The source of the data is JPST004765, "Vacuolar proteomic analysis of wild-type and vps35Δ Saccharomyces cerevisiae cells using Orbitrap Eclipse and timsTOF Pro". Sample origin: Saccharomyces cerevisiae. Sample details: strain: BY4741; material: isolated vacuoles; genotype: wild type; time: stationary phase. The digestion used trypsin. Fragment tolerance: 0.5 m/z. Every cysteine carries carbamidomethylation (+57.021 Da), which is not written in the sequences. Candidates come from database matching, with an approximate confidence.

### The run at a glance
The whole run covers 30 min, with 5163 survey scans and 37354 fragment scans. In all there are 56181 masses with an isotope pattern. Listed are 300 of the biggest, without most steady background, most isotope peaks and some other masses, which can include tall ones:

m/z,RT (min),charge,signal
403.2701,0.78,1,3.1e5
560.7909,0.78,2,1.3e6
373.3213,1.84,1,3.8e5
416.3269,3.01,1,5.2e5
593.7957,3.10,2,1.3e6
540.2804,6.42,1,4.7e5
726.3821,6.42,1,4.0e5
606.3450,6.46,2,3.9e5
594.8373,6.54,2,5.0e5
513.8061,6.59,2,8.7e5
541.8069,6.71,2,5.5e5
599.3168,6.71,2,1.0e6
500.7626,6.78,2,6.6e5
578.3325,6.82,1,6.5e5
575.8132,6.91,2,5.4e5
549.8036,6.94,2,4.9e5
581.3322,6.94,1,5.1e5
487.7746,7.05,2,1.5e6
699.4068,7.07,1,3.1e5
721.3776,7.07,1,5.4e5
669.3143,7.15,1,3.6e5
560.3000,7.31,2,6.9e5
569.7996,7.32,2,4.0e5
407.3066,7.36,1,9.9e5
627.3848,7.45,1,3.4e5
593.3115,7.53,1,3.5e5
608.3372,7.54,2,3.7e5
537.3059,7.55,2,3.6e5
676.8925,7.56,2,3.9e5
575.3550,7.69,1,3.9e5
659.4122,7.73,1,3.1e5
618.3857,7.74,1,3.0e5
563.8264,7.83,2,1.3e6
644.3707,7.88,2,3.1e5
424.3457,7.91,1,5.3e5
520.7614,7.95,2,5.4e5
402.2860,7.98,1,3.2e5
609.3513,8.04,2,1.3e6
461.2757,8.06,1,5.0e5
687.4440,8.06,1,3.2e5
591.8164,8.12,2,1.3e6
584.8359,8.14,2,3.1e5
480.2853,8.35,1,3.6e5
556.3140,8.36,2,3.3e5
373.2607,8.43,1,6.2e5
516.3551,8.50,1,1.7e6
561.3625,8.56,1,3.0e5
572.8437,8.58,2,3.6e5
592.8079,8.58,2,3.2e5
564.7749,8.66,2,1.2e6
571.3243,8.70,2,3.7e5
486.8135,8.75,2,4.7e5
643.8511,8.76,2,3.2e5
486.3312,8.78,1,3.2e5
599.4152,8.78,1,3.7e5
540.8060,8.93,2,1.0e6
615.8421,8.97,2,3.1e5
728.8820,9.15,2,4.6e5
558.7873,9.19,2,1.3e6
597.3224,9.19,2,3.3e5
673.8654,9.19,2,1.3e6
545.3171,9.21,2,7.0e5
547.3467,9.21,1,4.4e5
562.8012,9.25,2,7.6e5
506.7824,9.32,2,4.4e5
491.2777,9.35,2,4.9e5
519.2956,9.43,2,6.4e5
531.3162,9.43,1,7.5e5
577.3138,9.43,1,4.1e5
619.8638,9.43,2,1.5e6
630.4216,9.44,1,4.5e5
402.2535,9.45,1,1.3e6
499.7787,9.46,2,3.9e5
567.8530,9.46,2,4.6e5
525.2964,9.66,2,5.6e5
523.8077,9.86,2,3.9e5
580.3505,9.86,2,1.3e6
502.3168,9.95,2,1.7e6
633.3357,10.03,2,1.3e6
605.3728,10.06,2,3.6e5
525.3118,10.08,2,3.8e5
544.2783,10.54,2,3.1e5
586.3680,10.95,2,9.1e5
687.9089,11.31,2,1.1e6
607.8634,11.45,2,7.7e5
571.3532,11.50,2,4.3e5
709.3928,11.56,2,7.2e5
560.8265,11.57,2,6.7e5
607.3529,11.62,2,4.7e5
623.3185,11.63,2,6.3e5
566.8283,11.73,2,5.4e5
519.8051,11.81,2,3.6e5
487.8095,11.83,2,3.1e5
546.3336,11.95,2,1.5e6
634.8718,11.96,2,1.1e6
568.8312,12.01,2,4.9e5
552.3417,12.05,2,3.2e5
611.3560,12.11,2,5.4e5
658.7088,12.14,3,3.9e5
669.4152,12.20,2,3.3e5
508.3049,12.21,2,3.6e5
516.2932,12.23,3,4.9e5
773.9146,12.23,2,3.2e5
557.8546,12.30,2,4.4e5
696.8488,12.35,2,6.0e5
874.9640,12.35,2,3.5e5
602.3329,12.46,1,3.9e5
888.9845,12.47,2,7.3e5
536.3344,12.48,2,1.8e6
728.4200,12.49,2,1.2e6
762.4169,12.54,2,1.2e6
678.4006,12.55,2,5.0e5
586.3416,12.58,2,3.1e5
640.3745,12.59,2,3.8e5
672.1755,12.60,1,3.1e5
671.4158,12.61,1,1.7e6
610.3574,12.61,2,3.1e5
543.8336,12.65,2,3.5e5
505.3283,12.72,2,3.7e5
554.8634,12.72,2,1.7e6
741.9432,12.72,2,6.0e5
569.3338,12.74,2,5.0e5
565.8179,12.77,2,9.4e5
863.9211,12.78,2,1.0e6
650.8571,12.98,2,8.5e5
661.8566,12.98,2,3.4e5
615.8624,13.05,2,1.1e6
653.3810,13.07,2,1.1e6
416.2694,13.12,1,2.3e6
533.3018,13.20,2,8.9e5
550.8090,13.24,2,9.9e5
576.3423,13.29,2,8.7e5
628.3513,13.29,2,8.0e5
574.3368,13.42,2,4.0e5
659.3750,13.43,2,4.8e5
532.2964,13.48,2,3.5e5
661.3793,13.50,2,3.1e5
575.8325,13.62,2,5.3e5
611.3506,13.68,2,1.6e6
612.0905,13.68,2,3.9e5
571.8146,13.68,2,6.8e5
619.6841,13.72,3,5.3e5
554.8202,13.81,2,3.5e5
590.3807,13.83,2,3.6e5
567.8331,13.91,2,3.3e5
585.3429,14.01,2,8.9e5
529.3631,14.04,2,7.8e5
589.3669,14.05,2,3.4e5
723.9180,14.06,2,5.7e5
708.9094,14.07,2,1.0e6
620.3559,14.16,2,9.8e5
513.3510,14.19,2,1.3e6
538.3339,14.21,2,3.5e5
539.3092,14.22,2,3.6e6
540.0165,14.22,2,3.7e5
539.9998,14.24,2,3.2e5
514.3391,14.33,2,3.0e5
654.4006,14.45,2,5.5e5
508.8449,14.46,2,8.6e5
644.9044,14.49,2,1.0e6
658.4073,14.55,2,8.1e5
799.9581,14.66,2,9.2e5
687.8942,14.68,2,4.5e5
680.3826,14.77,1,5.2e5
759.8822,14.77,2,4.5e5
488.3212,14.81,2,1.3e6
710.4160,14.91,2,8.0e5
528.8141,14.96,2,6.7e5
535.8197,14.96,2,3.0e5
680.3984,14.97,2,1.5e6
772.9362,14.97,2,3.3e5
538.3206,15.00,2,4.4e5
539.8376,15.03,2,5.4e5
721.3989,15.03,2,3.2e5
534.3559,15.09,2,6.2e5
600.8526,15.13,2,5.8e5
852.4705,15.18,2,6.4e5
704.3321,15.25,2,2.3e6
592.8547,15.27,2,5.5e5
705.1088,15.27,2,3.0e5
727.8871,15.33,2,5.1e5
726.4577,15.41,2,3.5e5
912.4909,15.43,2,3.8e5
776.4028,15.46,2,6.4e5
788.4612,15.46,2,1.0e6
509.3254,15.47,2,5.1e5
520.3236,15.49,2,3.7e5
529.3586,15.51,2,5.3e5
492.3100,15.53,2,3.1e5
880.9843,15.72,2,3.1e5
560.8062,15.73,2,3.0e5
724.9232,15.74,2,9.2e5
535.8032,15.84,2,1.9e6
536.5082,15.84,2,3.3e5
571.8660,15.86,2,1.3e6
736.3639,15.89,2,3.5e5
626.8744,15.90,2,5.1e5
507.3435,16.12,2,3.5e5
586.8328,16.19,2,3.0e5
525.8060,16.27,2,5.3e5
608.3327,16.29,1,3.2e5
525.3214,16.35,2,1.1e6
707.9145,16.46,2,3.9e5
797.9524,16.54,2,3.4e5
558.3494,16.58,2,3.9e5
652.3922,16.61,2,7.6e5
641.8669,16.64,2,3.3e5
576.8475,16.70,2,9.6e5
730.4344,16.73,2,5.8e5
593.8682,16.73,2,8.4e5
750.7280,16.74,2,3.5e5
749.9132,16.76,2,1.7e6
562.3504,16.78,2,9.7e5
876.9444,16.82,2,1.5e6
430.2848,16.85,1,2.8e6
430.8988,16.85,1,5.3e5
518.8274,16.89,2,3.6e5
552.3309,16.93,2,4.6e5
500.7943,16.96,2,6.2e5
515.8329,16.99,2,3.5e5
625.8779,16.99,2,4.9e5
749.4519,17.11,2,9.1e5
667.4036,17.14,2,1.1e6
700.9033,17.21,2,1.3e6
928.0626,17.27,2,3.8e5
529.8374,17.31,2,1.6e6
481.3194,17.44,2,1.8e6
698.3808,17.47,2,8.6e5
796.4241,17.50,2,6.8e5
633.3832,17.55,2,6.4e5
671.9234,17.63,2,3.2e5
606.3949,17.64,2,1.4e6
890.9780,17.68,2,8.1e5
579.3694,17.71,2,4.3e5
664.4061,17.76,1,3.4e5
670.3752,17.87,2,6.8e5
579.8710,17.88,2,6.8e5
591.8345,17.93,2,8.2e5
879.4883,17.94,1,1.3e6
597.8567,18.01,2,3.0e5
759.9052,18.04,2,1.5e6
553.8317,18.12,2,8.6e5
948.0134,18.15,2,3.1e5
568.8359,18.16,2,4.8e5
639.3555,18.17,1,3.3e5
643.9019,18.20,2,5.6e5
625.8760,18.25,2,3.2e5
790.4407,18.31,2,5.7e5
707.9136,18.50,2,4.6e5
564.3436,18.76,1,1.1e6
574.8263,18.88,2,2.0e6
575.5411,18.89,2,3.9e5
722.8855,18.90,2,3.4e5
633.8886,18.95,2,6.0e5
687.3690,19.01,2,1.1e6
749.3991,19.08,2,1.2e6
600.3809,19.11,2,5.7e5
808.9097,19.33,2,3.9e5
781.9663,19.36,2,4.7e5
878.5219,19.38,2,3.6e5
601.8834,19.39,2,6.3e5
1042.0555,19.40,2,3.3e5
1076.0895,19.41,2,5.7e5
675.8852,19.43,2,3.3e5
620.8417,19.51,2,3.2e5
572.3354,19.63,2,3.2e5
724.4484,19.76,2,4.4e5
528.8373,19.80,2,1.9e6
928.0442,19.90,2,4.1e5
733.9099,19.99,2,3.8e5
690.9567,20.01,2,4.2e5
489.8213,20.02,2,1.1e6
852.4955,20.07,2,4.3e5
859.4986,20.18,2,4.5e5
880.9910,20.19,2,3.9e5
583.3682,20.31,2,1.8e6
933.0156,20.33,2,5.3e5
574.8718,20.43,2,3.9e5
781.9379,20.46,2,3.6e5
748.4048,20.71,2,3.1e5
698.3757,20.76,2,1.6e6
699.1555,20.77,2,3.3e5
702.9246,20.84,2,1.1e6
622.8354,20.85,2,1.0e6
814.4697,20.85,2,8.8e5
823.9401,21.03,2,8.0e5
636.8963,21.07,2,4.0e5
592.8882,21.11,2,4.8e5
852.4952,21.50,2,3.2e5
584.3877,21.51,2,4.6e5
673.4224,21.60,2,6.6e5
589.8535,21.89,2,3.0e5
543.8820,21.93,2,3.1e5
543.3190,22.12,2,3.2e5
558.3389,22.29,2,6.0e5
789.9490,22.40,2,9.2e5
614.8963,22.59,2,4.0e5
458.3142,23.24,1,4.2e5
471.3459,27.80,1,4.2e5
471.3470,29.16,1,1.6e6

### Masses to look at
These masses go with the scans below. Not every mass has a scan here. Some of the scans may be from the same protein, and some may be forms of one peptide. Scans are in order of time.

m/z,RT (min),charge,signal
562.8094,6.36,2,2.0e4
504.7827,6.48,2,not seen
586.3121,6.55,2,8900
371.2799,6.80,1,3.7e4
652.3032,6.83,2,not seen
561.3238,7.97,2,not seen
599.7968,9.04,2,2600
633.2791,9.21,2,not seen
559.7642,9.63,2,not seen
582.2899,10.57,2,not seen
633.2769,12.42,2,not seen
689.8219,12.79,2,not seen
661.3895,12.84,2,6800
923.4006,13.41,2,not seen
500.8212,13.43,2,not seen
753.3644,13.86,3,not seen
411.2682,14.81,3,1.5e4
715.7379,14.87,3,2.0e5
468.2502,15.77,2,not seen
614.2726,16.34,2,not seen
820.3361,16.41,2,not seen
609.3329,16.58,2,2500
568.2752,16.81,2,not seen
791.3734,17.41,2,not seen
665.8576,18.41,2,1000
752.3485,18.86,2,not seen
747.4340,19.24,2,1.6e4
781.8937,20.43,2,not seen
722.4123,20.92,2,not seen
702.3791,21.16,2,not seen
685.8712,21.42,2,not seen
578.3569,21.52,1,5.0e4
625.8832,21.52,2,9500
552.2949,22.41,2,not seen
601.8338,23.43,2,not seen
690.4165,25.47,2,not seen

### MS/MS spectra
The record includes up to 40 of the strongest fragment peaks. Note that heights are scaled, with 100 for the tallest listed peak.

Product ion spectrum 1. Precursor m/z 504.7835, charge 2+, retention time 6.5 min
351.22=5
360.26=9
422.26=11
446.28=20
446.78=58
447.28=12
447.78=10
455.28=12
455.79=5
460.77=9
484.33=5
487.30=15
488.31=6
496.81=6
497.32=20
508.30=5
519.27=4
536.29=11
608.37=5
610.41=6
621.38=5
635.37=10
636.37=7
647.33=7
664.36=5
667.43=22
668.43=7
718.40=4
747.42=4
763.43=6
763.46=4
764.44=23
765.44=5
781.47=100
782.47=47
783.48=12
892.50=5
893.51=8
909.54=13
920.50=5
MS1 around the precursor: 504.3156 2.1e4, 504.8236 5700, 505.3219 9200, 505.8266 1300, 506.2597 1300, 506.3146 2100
Likeliest peptide: VQNGLHNVK
Match confidence: 0.99
Assignments: 360.26 is y(3) | 455.28 is y(8)++ | 484.33 is a(5) | 497.32 is y(4) | 610.41 is y(5) | 621.38 is a(6) | 667.43 is y(6) | 668.43 is y(6) isotope | 763.43 is b(7) | 764.44 is y(7)-NH3 | 765.44 is y(7)-NH3 isotope | 781.47 is y(7) | 782.47 is y(7) isotope | 892.50 is y(8)-NH3 | 909.54 is y(8)

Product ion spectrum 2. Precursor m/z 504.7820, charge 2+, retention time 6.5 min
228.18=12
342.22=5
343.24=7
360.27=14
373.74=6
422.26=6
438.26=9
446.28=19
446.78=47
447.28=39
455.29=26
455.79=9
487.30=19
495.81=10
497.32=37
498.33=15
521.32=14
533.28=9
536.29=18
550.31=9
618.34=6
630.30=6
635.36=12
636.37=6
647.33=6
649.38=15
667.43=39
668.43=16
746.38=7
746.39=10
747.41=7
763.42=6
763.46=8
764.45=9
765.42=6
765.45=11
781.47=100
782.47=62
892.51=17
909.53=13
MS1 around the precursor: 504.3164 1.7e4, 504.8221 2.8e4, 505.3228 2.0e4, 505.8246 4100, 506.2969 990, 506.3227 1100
Same precursor as scan 1 and at about the same time. Recurring here: that scan's b(7), y(3), y(4), y(6), y(7), y(8) and y(8)++.
Likeliest peptide: VQNGLHNVK
Match confidence: 0.99
Assignments: 228.18 is b(2) | 343.24 is y(3)-NH3 | 360.27 is y(3) | 455.29 is y(8)++ | 495.81 is prec-H2O++ | 497.32 is y(4) | 498.33 is y(4) isotope | 649.38 is b(6) | 667.43 is y(6) | 668.43 is y(6) isotope | 746.39 is b(7)-NH3 | 763.46 is b(7) | 764.45 is y(7)-NH3 | 781.47 is y(7) | 782.47 is y(7) isotope | 892.51 is y(8)-NH3 | 909.53 is y(8)

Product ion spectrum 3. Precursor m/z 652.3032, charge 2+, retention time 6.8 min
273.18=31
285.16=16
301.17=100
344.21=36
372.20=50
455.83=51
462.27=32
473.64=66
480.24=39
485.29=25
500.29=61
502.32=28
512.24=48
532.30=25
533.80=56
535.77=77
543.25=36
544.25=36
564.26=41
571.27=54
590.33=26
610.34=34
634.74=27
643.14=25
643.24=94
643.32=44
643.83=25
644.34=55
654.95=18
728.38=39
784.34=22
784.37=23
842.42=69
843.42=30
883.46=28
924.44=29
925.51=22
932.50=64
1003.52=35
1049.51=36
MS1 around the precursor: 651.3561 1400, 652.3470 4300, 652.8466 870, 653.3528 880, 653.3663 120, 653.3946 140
Likeliest peptide: HYALQNDSNNK
Match confidence: 0.90
Assignments: 273.18 is a(2) | 301.17 is b(2) | 344.21 is a(3) | 372.20 is b(3) | 462.27 is y(4) | 485.29 is b(4) | 502.32 is y(9)++ | 643.24 is prec-H2O++ | 842.42 is b(7) | 843.42 is b(7) isotope | 932.50 is y(8) | 1003.52 is y(9)

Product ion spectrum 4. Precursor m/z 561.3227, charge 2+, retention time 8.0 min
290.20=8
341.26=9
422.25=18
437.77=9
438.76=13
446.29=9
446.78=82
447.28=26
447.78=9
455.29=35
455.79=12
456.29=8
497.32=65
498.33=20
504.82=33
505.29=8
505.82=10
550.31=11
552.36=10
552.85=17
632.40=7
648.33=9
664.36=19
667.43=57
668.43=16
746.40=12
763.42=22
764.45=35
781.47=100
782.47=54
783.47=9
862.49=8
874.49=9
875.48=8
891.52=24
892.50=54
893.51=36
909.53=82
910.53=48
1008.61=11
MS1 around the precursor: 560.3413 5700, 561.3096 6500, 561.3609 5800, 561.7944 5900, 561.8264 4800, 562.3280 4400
Compared with scan 1, this peptide measures about 113.08 Da heavier. Recurring here: scan 1's y(4), y(6), y(7) and y(8).
Likeliest peptide: LVQNGLHNVK
Match confidence: 0.99
Assignments: 341.26 is b(3) | 438.76 is b(8)++ | 455.29 is b(4) | 497.32 is y(4) | 498.33 is y(4) isotope | 504.82 is y(9)++ | 552.36 is prec-H2O++ | 667.43 is y(6) | 668.43 is y(6) isotope | 763.42 is y(7)-H2O | 764.45 is y(7)-NH3 | 781.47 is y(7) | 782.47 is y(7) isotope | 891.52 is y(8)-H2O | 892.50 is y(8)-NH3 | 893.51 is y(8)-NH3 isotope | 909.53 is y(8) | 910.53 is y(8) isotope | 1008.61 is y(9)

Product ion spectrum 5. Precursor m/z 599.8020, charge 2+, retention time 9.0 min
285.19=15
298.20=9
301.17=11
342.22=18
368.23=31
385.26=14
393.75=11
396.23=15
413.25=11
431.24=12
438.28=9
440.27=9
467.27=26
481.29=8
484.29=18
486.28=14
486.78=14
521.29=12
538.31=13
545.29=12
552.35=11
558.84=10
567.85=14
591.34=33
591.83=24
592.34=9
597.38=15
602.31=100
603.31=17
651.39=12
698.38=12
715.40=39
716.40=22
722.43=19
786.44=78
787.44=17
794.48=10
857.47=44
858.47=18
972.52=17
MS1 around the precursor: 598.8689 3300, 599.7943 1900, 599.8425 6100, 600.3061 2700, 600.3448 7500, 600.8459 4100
Likeliest peptide: GGINAALGNM[Oxidation]HK
Match confidence: 0.99
Assignments: 342.22 is b(4) | 385.26 is a(5) | 393.75 is y(7)++ | 396.23 is b(5)-NH3 | 413.25 is b(5) | 431.24 is y(3) | 467.27 is b(6)-NH3 | 484.29 is b(6) | 486.28 is y(9)++ | 545.29 is y(4) | 597.38 is b(7) | 602.31 is y(5) | 603.31 is y(5) isotope | 698.38 is y(6)-NH3 | 715.40 is y(6) | 716.40 is y(6) isotope | 786.44 is y(7) | 787.44 is y(7) isotope | 857.47 is y(8) | 858.47 is y(8) isotope

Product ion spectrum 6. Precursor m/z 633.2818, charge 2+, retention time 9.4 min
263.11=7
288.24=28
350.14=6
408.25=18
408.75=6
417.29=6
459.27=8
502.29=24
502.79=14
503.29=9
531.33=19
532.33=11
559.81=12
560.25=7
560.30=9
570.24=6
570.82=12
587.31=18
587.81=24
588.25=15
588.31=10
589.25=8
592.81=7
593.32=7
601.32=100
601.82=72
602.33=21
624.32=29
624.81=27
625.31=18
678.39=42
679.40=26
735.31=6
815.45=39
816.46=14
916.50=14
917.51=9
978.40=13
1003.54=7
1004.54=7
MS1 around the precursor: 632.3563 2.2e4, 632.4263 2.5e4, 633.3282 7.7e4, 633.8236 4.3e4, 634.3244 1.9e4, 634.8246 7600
Likeliest peptide: M[Oxidation]DSTHFNEIR
Match confidence: 0.99
Assignments: 263.11 is b(2) | 288.24 is y(2) | 350.14 is b(3) | 408.25 is y(6)++ | 417.29 is y(3) | 502.29 is y(8)++ | 531.33 is y(4) | 559.81 is y(9)++ | 570.24 is b(5)-H2O | 588.25 is b(5) | 624.32 is prec-H2O++ | 678.39 is y(5) | 735.31 is b(6) | 815.45 is y(6) | 816.46 is y(6) isotope | 916.50 is y(7) | 917.51 is y(7) isotope | 978.40 is b(8) | 1003.54 is y(8)

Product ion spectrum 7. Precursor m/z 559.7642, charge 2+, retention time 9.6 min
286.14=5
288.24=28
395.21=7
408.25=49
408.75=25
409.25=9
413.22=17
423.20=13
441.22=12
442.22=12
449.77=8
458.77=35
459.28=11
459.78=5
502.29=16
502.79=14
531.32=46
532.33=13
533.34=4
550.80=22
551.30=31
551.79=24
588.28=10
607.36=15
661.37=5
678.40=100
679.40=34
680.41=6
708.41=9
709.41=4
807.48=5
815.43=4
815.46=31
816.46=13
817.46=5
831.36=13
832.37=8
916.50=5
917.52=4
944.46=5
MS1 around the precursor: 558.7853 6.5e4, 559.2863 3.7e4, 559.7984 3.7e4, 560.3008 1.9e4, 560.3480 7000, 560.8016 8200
Compared with scan 6, this peptide measures about 147.04 Da lighter. Recurring here: scan 6's y(2), y(4), y(5), y(6), y(6)++, y(7) and y(8)++. Shifted by that mass: scan 6's b(5) to 441.22 (b(4) here), b(6) to 588.28 (b(5) here), b(8) to 831.36 (b(7) here).
Likeliest peptide: DSTHFNEIR
Match confidence: 0.99
Assignments: 286.14 is b(3)-H2O | 288.24 is y(2) | 408.25 is y(6)++ | 413.22 is a(4) | 423.20 is b(4)-H2O | 441.22 is b(4) | 449.77 is y(7)-H2O++ | 458.77 is y(7)++ | 502.29 is y(8)++ | 531.32 is y(4) | 532.33 is y(4) isotope | 550.80 is prec-H2O++ | 588.28 is b(5) | 661.37 is y(5)-NH3 | 678.40 is y(5) | 679.40 is y(5) isotope | 815.46 is y(6) | 816.46 is y(6) isotope | 831.36 is b(7) | 832.37 is b(7) isotope | 916.50 is y(7) | 944.46 is b(8)

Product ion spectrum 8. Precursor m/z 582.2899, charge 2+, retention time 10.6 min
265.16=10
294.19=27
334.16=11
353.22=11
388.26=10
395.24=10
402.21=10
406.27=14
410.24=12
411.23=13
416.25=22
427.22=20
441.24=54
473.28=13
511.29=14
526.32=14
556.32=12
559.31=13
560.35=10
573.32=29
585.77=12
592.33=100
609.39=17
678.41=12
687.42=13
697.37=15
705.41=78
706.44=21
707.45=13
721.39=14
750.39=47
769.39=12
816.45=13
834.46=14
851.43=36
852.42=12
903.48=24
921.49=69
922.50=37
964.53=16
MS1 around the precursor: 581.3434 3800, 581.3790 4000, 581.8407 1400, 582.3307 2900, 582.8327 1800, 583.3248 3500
Likeliest peptide: ELSEIDASTAK
Match confidence: 0.99
Assignments: 353.22 is y(7)++ | 388.26 is y(4)-H2O | 406.27 is y(4) | 441.24 is b(4)-H2O | 573.32 is prec-H2O++ | 592.33 is y(6) | 687.42 is b(6) or y(7)-H2O | 705.41 is y(7) | 706.44 is y(7) isotope | 816.45 is y(8)-H2O | 834.46 is y(8) | 903.48 is y(9)-H2O | 921.49 is y(9) | 922.50 is y(9) isotope

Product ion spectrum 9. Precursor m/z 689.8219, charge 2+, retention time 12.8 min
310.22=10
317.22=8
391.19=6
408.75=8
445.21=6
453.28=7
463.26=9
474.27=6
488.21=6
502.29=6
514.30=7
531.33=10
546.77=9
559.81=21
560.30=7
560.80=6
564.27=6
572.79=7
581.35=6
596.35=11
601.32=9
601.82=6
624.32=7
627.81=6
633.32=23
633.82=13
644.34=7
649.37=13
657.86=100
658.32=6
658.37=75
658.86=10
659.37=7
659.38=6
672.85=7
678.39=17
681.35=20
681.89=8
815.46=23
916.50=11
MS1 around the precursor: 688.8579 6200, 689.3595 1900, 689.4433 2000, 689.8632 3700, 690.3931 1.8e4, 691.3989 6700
Relative to scan 6, the neutral mass is about 113.08 Da heavier. Recurring here: scan 6's y(4), y(5), y(6), y(7), y(8)++ and y(9)++. Moved by the same mass: scan 6's b(3) to 463.26 (b(4) here).
Likeliest peptide: LM[Oxidation]DSTHFNEIR
Match confidence: 0.99
Assignments: 445.21 is b(4)-H2O | 463.26 is b(4) | 502.29 is y(8)++ | 514.30 is y(4)-NH3 | 531.33 is y(4) | 559.81 is y(9)++ | 564.27 is b(5) | 633.32 is y(10)++ | 678.39 is y(5) | 815.46 is y(6) | 916.50 is y(7)

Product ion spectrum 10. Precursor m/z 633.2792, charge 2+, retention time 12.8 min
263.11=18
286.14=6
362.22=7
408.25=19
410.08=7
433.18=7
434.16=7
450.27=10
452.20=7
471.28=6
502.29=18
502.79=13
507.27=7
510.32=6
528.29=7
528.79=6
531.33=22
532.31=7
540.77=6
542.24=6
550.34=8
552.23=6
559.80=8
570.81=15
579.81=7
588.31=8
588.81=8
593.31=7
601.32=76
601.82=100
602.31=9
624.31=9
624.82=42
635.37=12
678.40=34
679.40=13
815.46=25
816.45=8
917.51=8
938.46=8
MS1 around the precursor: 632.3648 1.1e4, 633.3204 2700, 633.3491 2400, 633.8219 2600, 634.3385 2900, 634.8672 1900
The same precursor as scan 6, but 3 min later. The peaks in common include scan 6's b(2), b(5), y(4), y(5), y(6), y(6)++, y(8)++ and y(9)++.
Likeliest peptide: M[Oxidation]DSTHFNEIR
Match confidence: 0.99
Assignments: 263.11 is b(2) | 408.25 is y(6)++ | 433.18 is b(4)-H2O | 434.16 is b(4)-NH3 | 502.29 is y(8)++ | 531.33 is y(4) | 532.31 is y(4) isotope | 559.80 is y(9)++ | 588.31 is b(5) | 624.31 is prec-H2O++ | 678.40 is y(5) | 679.40 is y(5) isotope | 815.46 is y(6) | 816.45 is y(6) isotope

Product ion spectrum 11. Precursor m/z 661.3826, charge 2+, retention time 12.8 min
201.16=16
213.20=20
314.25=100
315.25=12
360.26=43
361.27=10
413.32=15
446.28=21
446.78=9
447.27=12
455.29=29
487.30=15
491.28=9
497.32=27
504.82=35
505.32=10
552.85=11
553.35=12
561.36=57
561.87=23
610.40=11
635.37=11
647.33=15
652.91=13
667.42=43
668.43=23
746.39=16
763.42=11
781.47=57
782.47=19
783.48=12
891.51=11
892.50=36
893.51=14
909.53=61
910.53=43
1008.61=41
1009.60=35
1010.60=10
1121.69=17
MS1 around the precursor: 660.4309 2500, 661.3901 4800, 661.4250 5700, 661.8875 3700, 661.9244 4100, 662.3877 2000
Relative to scan 4, the neutral mass is about 200.12 Da heavier. Recurring here: that scan's y(4), y(6), y(7), y(8), y(9) and y(9)++.
Likeliest peptide: SLLVQNGLHNVK
Match confidence: 0.99
Assignments: 201.16 is b(2) | 314.25 is b(3) | 360.26 is y(3) | 361.27 is y(3) isotope | 413.32 is b(4) | 455.29 is y(8)++ | 497.32 is y(4) | 504.82 is y(9)++ | 561.36 is y(10)++ | 610.40 is y(5) | 667.42 is y(6) | 668.43 is y(6) isotope | 763.42 is y(7)-H2O | 781.47 is y(7) | 782.47 is y(7) isotope | 891.51 is y(8)-H2O | 892.50 is y(8)-NH3 | 893.51 is y(8)-NH3 isotope | 909.53 is y(8) | 910.53 is y(8) isotope | 1008.61 is y(9) | 1121.69 is y(10)

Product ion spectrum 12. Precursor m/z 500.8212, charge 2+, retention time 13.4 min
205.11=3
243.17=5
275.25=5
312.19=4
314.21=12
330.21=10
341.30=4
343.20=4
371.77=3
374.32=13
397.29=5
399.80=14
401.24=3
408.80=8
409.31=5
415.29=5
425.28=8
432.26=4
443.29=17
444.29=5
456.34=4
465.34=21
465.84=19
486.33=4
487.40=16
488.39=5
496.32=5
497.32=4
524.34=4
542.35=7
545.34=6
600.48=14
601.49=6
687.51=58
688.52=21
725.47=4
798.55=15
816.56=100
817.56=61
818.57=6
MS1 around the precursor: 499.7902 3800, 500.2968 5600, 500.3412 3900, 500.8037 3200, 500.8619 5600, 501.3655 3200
Likeliest peptide: ALESILVKK
Match confidence: 0.99
Assignments: 275.25 is y(2) | 314.21 is b(3) | 374.32 is y(3) | 399.80 is y(7)-H2O++ | 401.24 is b(4) | 408.80 is y(7)++ | 465.34 is y(8)++ | 486.33 is a(5) | 487.40 is y(4) | 488.39 is y(4) isotope | 496.32 is b(5)-H2O | 600.48 is y(5) | 601.49 is y(5) isotope | 687.51 is y(6) | 688.52 is y(6) isotope | 798.55 is y(7)-H2O | 816.56 is y(7) | 817.56 is y(7) isotope

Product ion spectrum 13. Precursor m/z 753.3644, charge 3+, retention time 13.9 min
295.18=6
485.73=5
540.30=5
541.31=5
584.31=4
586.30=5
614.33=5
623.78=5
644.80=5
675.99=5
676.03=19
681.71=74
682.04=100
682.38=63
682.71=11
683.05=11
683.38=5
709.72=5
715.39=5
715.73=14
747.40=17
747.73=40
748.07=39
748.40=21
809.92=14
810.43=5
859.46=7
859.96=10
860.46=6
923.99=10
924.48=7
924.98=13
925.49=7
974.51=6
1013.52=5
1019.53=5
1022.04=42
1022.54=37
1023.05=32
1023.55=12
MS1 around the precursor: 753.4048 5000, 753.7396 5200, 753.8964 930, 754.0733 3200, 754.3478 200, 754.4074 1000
Likeliest peptide: NTPVEVDIYAHANSTNVNGSR
Match confidence: 0.90
Assignments: 295.18 is b(3)-H2O | 614.33 is y(12)++ | 676.03 is y(19)-H2O+++ or y(19)-NH3+++ | 682.04 is y(19)+++ | 715.73 is y(20)+++ | 747.40 is y(7) | 809.92 is y(15)++ | 859.46 is y(16)++ | 923.99 is y(17)++ | 1019.53 is y(10) | 1022.04 is y(19)++

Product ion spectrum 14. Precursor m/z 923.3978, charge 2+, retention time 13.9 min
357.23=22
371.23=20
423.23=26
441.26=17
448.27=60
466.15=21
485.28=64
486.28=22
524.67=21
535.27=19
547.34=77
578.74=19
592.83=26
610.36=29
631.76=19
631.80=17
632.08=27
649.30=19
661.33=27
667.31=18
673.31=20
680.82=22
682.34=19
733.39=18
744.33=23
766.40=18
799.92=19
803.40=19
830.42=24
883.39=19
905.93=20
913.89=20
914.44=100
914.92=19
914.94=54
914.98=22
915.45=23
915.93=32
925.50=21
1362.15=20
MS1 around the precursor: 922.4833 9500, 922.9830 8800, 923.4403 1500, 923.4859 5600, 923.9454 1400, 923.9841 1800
Likeliest peptide: unknown

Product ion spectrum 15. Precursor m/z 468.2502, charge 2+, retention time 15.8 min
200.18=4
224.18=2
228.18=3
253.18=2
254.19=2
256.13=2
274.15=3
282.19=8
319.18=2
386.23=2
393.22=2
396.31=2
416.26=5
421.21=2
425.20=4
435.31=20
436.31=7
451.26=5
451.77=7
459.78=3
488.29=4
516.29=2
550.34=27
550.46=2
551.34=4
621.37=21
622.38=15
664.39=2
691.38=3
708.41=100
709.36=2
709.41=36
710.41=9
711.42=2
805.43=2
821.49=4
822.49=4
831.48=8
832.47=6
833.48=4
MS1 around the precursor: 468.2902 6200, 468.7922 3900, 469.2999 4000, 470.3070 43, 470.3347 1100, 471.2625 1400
Likeliest peptide: LGGSADFLR
Match confidence: 0.99
Assignments: 200.18 is a(3) | 228.18 is b(3) | 386.23 is b(5) | 435.31 is y(3) | 436.31 is y(3) isotope | 550.34 is y(4) | 621.37 is y(5) | 691.38 is y(6)-NH3 | 708.41 is y(6) | 709.36 is y(6) isotope

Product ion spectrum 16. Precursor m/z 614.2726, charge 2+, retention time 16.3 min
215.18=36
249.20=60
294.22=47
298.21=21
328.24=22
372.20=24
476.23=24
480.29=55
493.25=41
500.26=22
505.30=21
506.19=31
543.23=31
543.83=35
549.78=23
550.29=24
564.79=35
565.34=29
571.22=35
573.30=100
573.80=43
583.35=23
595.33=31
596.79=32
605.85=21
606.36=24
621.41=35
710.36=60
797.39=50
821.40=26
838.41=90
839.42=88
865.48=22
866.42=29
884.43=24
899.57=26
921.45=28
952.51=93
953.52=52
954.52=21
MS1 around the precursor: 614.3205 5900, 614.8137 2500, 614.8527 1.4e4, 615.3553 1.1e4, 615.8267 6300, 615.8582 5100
Likeliest peptide: EIM[Oxidation]QDDWFK
Match confidence: 0.99
Assignments: 215.18 is a(2) | 294.22 is y(2) | 298.21 is y(4)++ | 372.20 is b(3)-H2O | 480.29 is y(3) | 493.25 is y(7)++ | 500.26 is b(4)-H2O | 549.78 is y(8)++ | 595.33 is y(4) | 710.36 is y(5) | 821.40 is y(6)-NH3 | 838.41 is y(6)

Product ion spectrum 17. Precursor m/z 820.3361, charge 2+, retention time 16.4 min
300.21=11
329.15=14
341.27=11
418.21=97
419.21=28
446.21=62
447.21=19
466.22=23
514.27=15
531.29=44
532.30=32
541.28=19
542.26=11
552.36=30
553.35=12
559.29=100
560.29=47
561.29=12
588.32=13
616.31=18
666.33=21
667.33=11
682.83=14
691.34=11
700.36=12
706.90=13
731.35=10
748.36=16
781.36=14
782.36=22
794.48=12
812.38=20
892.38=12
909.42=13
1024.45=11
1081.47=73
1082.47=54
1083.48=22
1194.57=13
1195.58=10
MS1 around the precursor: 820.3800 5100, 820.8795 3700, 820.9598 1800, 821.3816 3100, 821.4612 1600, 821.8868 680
Likeliest peptide: GSDWLGDQDSIHYM[Oxidation]
Match confidence: 0.99
Assignments: 329.15 is y(2) | 418.21 is a(4) | 446.21 is b(4) | 447.21 is b(4) isotope | 466.22 is y(3) | 531.29 is a(5) | 541.28 is b(5)-H2O | 559.29 is b(5) | 560.29 is b(5) isotope | 588.32 is a(6) | 616.31 is b(6) | 666.33 is y(5) | 667.33 is y(5) isotope | 731.35 is b(7) | 748.36 is y(12)++ | 781.36 is y(6) | 892.38 is y(7)-NH3 | 909.42 is y(7) | 1024.45 is y(8) | 1081.47 is y(9) | 1082.47 is y(9) isotope | 1194.57 is y(10) | 1195.58 is y(10) isotope

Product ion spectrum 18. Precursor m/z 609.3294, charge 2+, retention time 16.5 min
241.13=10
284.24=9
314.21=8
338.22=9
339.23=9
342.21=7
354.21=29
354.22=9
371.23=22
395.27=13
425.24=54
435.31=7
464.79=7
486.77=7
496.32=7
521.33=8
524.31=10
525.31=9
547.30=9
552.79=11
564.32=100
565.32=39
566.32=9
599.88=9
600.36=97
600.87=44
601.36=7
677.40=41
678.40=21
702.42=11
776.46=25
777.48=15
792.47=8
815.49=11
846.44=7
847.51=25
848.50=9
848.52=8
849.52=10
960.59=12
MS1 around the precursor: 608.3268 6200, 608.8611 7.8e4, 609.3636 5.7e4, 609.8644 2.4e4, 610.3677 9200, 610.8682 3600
Likeliest peptide: QELAVIPEYR
Match confidence: 0.99
Assignments: 241.13 is b(2)-NH3 | 338.22 is y(2) | 339.23 is y(5)++ | 354.21 is b(3)-NH3 | 371.23 is b(3) | 425.24 is b(4)-NH3 | 524.31 is b(5)-NH3 | 547.30 is y(4)-NH3 | 564.32 is y(4) | 565.32 is y(4) isotope | 600.36 is prec-H2O++ | 677.40 is y(5) | 678.40 is y(5) isotope | 776.46 is y(6) | 777.48 is y(6) isotope | 847.51 is y(7) | 848.50 is y(7) isotope | 960.59 is y(8)

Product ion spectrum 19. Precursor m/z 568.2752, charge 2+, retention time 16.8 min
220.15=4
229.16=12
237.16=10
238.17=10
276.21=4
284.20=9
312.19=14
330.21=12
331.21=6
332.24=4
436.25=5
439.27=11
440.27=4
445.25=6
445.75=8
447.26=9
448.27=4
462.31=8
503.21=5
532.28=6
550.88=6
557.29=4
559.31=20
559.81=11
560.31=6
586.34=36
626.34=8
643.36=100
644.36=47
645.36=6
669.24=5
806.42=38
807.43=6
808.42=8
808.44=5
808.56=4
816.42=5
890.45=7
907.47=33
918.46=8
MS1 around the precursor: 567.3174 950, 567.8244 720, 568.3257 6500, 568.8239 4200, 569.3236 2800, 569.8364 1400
Likeliest peptide: DLTYGFYTR
Match confidence: 0.99
Assignments: 229.16 is b(2) | 276.21 is y(2) | 312.19 is b(3)-H2O | 330.21 is b(3) | 439.27 is y(3) | 440.27 is y(3) isotope | 532.28 is b(5)-H2O | 559.31 is prec-H2O++ | 586.34 is y(4) | 626.34 is y(5)-NH3 | 643.36 is y(5) | 644.36 is y(5) isotope | 806.42 is y(6) | 807.43 is y(6) isotope | 890.45 is y(7)-NH3 | 907.47 is y(7)

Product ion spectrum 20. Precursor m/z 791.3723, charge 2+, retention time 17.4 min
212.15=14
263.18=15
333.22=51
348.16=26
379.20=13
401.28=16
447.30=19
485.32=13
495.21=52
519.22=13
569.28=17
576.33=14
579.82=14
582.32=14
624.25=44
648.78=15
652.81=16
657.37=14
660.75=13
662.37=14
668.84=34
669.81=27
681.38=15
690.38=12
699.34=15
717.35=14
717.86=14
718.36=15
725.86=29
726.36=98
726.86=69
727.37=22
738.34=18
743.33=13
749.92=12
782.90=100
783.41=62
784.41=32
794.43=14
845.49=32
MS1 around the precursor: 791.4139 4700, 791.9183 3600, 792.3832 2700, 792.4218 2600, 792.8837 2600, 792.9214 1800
Likeliest peptide: YSDEELRQDISNL
Match confidence: 0.99
Assignments: 333.22 is y(3) | 348.16 is b(3)-H2O | 495.21 is b(4) | 624.25 is b(5) | 668.84 is b(11)++ | 845.49 is y(7)

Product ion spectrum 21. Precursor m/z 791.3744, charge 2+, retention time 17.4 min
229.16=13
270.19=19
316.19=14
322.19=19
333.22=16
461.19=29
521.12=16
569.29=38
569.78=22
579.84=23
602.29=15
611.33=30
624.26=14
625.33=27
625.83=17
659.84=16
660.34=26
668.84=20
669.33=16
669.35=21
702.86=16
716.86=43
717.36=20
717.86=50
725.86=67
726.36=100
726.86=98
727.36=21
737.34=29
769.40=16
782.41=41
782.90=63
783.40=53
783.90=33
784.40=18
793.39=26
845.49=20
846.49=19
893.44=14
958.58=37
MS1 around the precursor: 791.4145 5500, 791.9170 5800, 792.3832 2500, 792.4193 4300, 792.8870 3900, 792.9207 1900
Same precursor as scan 20 and at about the same time. The peaks in common include that scan's b(5), y(3) and y(7).
Likeliest peptide: YSDEELRQDISNL
Match confidence: 0.99
Assignments: 229.16 is y(2)-NH3 | 316.19 is y(3)-NH3 | 333.22 is y(3) | 624.26 is b(5) | 725.86 is b(12)++ | 737.34 is b(6) | 782.41 is prec-H2O++ | 845.49 is y(7) | 893.44 is b(7) | 958.58 is y(8)

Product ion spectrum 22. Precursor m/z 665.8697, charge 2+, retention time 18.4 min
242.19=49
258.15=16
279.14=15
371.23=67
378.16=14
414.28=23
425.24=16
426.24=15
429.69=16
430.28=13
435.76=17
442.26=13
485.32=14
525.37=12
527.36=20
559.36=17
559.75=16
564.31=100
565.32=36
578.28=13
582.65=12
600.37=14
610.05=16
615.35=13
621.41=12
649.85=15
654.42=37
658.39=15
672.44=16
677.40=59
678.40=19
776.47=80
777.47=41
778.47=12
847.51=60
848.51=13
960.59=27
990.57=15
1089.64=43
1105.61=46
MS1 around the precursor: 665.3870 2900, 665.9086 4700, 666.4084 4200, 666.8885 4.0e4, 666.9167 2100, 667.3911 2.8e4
Relative to scan 18, this peptide measures about 113.08 Da heavier. Shared peaks include scan 18's y(4), y(5), y(6), y(7) and y(8).
Likeliest peptide: LQELAVIPEYR
Match confidence: 0.99
Assignments: 242.19 is b(2) | 371.23 is b(3) | 527.36 is a(5) | 564.31 is y(4) | 565.32 is y(4) isotope | 600.37 is y(10)-H2O++ | 654.42 is b(6) | 677.40 is y(5) | 678.40 is y(5) isotope | 776.47 is y(6) | 777.47 is y(6) isotope | 847.51 is y(7) | 848.51 is y(7) isotope | 960.59 is y(8) | 1089.64 is y(9)

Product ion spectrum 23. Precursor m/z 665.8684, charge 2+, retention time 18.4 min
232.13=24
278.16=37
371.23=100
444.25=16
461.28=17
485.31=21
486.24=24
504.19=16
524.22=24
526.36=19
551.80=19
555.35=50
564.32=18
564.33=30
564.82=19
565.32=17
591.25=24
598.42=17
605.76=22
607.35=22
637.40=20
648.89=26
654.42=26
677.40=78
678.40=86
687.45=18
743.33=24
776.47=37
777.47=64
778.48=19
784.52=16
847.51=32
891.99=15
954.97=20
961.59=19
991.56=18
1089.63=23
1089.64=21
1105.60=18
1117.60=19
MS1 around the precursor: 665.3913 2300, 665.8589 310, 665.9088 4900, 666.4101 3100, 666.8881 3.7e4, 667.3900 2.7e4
The same precursor as scan 22 and at about the same time. The peaks in common include that scan's b(3), b(6), y(4), y(5), y(6), y(7) and y(9).
Likeliest peptide: LQELAVIPEYR
Match confidence: 0.99
Assignments: 371.23 is b(3) | 555.35 is b(5) | 564.33 is y(4) | 637.40 is b(6)-NH3 | 654.42 is b(6) | 677.40 is y(5) | 776.47 is y(6) | 847.51 is y(7) | 1089.63 is y(9)

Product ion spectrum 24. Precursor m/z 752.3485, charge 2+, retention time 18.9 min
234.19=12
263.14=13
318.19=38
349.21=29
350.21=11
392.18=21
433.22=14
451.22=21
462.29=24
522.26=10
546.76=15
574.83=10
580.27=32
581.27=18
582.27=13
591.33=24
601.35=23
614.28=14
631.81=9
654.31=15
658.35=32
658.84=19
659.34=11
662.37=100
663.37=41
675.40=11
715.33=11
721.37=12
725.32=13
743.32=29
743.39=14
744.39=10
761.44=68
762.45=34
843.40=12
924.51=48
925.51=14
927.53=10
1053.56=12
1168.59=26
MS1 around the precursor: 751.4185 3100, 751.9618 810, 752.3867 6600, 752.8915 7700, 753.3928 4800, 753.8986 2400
Likeliest peptide: TSFDEYVAELDSK
Match confidence: 0.99
Assignments: 234.19 is y(2) | 318.19 is b(3)-H2O | 349.21 is y(3) | 433.22 is b(4)-H2O | 451.22 is b(4) | 462.29 is y(4) | 580.27 is b(5) | 591.33 is y(5) | 658.35 is y(11)++ | 662.37 is y(6) | 663.37 is y(6) isotope | 715.33 is a(6) | 725.32 is b(6)-H2O | 743.32 is b(6) | 761.44 is y(7) | 762.45 is y(7) isotope | 924.51 is y(8) | 925.51 is y(8) isotope | 1053.56 is y(9) | 1168.59 is y(10)

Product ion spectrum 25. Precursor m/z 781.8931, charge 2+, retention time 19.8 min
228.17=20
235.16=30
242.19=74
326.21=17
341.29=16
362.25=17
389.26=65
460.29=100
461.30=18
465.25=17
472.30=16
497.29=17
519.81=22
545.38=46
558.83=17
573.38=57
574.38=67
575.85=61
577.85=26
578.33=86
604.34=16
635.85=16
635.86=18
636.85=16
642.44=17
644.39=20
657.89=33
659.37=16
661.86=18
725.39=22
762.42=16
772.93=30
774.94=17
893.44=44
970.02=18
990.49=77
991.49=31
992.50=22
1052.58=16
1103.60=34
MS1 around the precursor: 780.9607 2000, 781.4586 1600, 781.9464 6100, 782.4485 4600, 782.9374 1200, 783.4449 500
Likeliest peptide: LQFALPHETLYSGS
Match confidence: 0.99
Assignments: 242.19 is b(2) | 389.26 is b(3) | 460.29 is b(4) | 461.30 is b(4) isotope | 545.38 is a(5) | 573.38 is b(5) | 575.85 is b(10)++ | 642.44 is a(6) | 725.39 is y(13)++ | 772.93 is prec-H2O++ | 893.44 is y(8) | 990.49 is y(9) | 991.49 is y(9) isotope | 1103.60 is y(10)

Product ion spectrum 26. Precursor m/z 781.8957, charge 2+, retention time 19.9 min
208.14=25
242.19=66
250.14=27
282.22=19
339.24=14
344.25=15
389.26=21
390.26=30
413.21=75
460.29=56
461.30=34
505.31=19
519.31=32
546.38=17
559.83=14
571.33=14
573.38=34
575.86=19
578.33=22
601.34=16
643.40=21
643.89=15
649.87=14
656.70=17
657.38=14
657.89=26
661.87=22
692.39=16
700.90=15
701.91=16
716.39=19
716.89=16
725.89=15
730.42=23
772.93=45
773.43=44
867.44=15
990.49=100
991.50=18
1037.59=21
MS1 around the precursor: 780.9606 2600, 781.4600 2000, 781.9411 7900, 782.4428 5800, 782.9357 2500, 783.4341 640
Same precursor as scan 25 and at about the same time. Shared peaks include scan 25's b(2), b(3), b(4), b(5), b(10)++ and y(9).
Likeliest peptide: LQFALPHETLYSGS
Match confidence: 0.99
Assignments: 242.19 is b(2) | 250.14 is y(3) | 389.26 is b(3) | 413.21 is y(4) | 460.29 is b(4) | 519.31 is b(9)++ | 573.38 is b(5) | 575.86 is b(10)++ | 657.38 is b(11)++ | 700.90 is b(12)++ | 772.93 is prec-H2O++ | 990.49 is y(9) | 991.50 is y(9) isotope | 1037.59 is b(9)

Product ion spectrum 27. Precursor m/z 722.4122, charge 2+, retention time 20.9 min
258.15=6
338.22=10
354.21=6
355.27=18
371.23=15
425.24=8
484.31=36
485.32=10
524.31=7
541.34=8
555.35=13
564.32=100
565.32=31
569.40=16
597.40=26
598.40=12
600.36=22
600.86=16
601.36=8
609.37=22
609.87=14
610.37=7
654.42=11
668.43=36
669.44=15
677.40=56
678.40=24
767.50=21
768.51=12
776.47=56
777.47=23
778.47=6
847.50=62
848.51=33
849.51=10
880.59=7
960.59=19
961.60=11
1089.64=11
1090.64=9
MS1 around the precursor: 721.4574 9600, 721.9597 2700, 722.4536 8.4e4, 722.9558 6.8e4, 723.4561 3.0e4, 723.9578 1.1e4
Compared with scan 22, this peptide measures about 113.09 Da heavier. The peaks in common include scan 22's y(4), y(5), y(6), y(7), y(8) and y(9). Moved by the same mass: scan 22's b(2) to 355.27 (b(3) here), b(3) to 484.31 (b(4) here), b(6) to 767.50 (b(7) here).
Likeliest peptide: LLQELAVIPEYR
Match confidence: 0.99
Assignments: 338.22 is y(2) or b(3)-NH3 | 355.27 is b(3) | 484.31 is b(4) | 485.32 is b(4) isotope | 564.32 is y(4) | 565.32 is y(4) isotope | 569.40 is a(5) | 597.40 is b(5) | 598.40 is b(5) isotope | 600.36 is y(10)-H2O++ | 609.37 is y(10)++ | 668.43 is b(6) | 669.44 is b(6) isotope | 677.40 is y(5) | 678.40 is y(5) isotope | 767.50 is b(7) | 768.51 is b(7) isotope | 776.47 is y(6) | 777.47 is y(6) isotope | 847.50 is y(7) | 848.51 is y(7) isotope | 880.59 is b(8) | 960.59 is y(8) | 961.60 is y(8) isotope | 1089.64 is y(9)

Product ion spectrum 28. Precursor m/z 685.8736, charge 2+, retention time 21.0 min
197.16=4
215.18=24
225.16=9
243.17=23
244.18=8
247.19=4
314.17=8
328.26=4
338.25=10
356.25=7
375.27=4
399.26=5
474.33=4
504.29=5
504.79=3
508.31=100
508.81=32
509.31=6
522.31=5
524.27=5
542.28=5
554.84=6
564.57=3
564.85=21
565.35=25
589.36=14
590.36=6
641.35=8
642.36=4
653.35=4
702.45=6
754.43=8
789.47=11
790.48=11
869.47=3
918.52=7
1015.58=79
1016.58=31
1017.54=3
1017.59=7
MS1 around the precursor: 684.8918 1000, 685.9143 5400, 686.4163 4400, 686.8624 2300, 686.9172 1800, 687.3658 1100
Likeliest peptide: ELLPESIDVLDK
Match confidence: 0.99
Assignments: 215.18 is a(2) | 225.16 is b(2)-H2O | 243.17 is b(2) | 328.26 is a(3) | 338.25 is b(3)-H2O | 356.25 is b(3) | 375.27 is y(3) | 474.33 is y(4) | 508.31 is y(9)++ | 564.85 is y(10)++ | 589.36 is y(5) | 590.36 is y(5) isotope | 641.35 is a(6) | 702.45 is y(6) | 754.43 is a(7) | 789.47 is y(7) | 869.47 is a(8) | 918.52 is y(8) | 1015.58 is y(9) | 1016.58 is y(9) isotope

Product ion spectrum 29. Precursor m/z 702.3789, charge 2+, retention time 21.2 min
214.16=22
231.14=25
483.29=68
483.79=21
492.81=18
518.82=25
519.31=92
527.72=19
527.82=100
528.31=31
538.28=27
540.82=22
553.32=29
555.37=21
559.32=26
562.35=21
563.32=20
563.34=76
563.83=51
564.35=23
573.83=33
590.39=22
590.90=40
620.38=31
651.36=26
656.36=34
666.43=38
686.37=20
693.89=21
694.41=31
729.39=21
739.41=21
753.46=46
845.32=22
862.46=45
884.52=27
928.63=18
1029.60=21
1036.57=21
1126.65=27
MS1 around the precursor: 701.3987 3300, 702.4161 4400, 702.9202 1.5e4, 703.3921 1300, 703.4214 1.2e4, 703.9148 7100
Likeliest peptide: ERLPGISETAAIF
Match confidence: 0.45
Other contenders: other (0.55)
Assignments: 527.82 is b(10)++ | 553.32 is b(5) | 563.34 is b(11)++ | 651.36 is y(6) | 666.43 is b(6) | 753.46 is b(7) | 1036.57 is b(10)-H2O

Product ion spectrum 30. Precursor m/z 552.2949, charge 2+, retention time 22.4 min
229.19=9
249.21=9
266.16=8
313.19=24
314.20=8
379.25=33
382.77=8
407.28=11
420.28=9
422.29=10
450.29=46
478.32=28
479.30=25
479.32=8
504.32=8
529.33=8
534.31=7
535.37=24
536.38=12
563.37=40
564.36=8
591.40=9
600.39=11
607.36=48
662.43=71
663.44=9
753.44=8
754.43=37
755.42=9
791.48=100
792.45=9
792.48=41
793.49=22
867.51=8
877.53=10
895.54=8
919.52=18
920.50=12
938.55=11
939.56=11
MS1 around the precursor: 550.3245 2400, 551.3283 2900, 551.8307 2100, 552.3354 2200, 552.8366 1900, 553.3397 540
Likeliest peptide: AIAGHLVEFF
Match confidence: 0.99
Assignments: 313.19 is y(2) or b(4) | 422.29 is a(5) | 450.29 is b(5) | 535.37 is a(6) | 563.37 is b(6) | 564.36 is b(6) isotope | 662.43 is b(7) | 663.44 is b(7) isotope | 791.48 is y(6) | 792.45 is y(6) isotope | 919.52 is y(8) | 938.55 is b(9)

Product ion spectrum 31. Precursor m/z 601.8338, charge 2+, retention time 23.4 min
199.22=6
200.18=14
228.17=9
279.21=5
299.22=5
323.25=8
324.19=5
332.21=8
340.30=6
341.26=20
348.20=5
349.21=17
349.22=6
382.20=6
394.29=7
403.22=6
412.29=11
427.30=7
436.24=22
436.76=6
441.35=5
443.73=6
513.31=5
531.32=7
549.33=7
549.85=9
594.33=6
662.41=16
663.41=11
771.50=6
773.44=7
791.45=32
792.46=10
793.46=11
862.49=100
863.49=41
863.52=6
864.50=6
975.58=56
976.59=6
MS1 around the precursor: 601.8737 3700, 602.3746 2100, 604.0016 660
Likeliest peptide: NLIAELLSSDK
Match confidence: 0.99
Assignments: 200.18 is a(2) | 228.17 is b(2) | 323.25 is b(3)-H2O | 341.26 is b(3) | 349.21 is y(3) | 394.29 is b(4)-H2O | 412.29 is b(4) | 436.24 is y(4) | 513.31 is a(5) | 531.32 is y(5)-H2O | 549.33 is y(5) | 662.41 is y(6) | 773.44 is y(7)-H2O | 791.45 is y(7) | 792.46 is y(7) isotope | 862.49 is y(8) | 863.49 is y(8) isotope | 975.58 is y(9) | 976.59 is y(9) isotope

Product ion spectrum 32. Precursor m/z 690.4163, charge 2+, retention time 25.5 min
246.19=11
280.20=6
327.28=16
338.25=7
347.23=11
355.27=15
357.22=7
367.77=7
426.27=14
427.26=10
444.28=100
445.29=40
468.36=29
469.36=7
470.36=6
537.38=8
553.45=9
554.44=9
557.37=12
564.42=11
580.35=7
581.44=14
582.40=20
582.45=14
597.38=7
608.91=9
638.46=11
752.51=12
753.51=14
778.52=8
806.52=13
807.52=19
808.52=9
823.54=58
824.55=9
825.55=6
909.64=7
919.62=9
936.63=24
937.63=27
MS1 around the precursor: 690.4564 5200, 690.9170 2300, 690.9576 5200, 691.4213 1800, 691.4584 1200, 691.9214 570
Likeliest peptide: QLLLLGNALPTVQ
Match confidence: 0.99
Assignments: 246.19 is y(2) | 327.28 is a(3) | 338.25 is b(3)-NH3 | 347.23 is y(3) | 355.27 is b(3) | 426.27 is y(4)-H2O | 444.28 is y(4) | 445.29 is y(4) isotope | 468.36 is b(4) | 469.36 is b(4) isotope | 553.45 is a(5) | 557.37 is y(5) | 564.42 is b(5)-NH3 | 581.44 is b(5) | 638.46 is b(6) | 752.51 is b(7) | 806.52 is b(8)-NH3 | 823.54 is b(8) | 824.55 is b(8) isotope | 919.62 is b(9)-NH3 | 936.63 is b(9)

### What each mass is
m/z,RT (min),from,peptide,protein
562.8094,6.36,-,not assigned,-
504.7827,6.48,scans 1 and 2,VQNGLHNVK,VMA13
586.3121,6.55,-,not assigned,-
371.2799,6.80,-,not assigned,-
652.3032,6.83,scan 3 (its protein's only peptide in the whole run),HYALQNDSNNK,IKS1 (rests on one peptide)
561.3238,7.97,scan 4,LVQNGLHNVK,VMA13
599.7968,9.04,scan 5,GGINAALGNM[Oxidation]HK,SDH1
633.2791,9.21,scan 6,M[Oxidation]DSTHFNEIR,VMA13
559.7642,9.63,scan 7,DSTHFNEIR,VMA13
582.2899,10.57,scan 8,ELSEIDASTAK,VMA13
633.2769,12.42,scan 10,M[Oxidation]DSTHFNEIR,VMA13
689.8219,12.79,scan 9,LM[Oxidation]DSTHFNEIR,VMA13
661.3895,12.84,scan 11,SLLVQNGLHNVK,VMA13
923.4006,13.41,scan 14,not assigned,-
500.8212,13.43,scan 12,ALESILVKK,VMA13
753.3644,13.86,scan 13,NTPVEVDIYAHANSTNVNGSR,ACH1
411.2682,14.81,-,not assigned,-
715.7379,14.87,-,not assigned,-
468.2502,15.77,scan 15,LGGSADFLR,ACH1
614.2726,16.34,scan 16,EIM[Oxidation]QDDWFK,SNF1
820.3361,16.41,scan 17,GSDWLGDQDSIHYM[Oxidation],SDH1
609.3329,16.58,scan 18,QELAVIPEYR,VMA13
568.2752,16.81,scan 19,DLTYGFYTR,ACH1
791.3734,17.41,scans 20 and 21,YSDEELRQDISNL,VMA13
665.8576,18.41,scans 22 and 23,LQELAVIPEYR,VMA13
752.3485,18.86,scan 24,TSFDEYVAELDSK,VMA13
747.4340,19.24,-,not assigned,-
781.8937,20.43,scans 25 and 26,LQFALPHETLYSGS,ATP16
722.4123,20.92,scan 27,LLQELAVIPEYR,VMA13
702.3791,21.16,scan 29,ERLPGISETAAIF (only a guess),"SDH1, if the peptide is right"
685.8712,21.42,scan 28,ELLPESIDVLDK,VMA13
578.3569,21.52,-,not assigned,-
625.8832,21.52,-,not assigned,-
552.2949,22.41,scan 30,AIAGHLVEFF,ACH1
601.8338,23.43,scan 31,NLIAELLSSDK,VMA13
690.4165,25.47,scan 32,QLLLLGNALPTVQ,VMA13

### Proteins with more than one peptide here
- Scans 1, 2, 4, 6, 7, 8, 9, 10, 11, 12, 18, 20, 21, 22, 23, 24, 27, 28, 31 and 32: 16 peptides of V-type proton ATPase subunit H (VMA13, P41807). These scans cover residues 7-17, 35-54, 98-108, 148-159, 189-200, 311-323, 330-342, 354-366 and 432-443 of its 478 residues.
- Scans 5 and 17: 2 peptides of Succinate dehydrogenase [ubiquinone] flavoprotein subunit, mitochondrial (SDH1, Q00711). These scans cover residues 96-107 and 120-133 of its 640 residues. Scan 29 may belong here too.
- Scans 13, 15, 19 and 30: 4 peptides of Acetyl-CoA hydrolase (ACH1, P32316). These scans cover residues 124-132, 249-258, 369-389 and 394-402 of its 526 residues.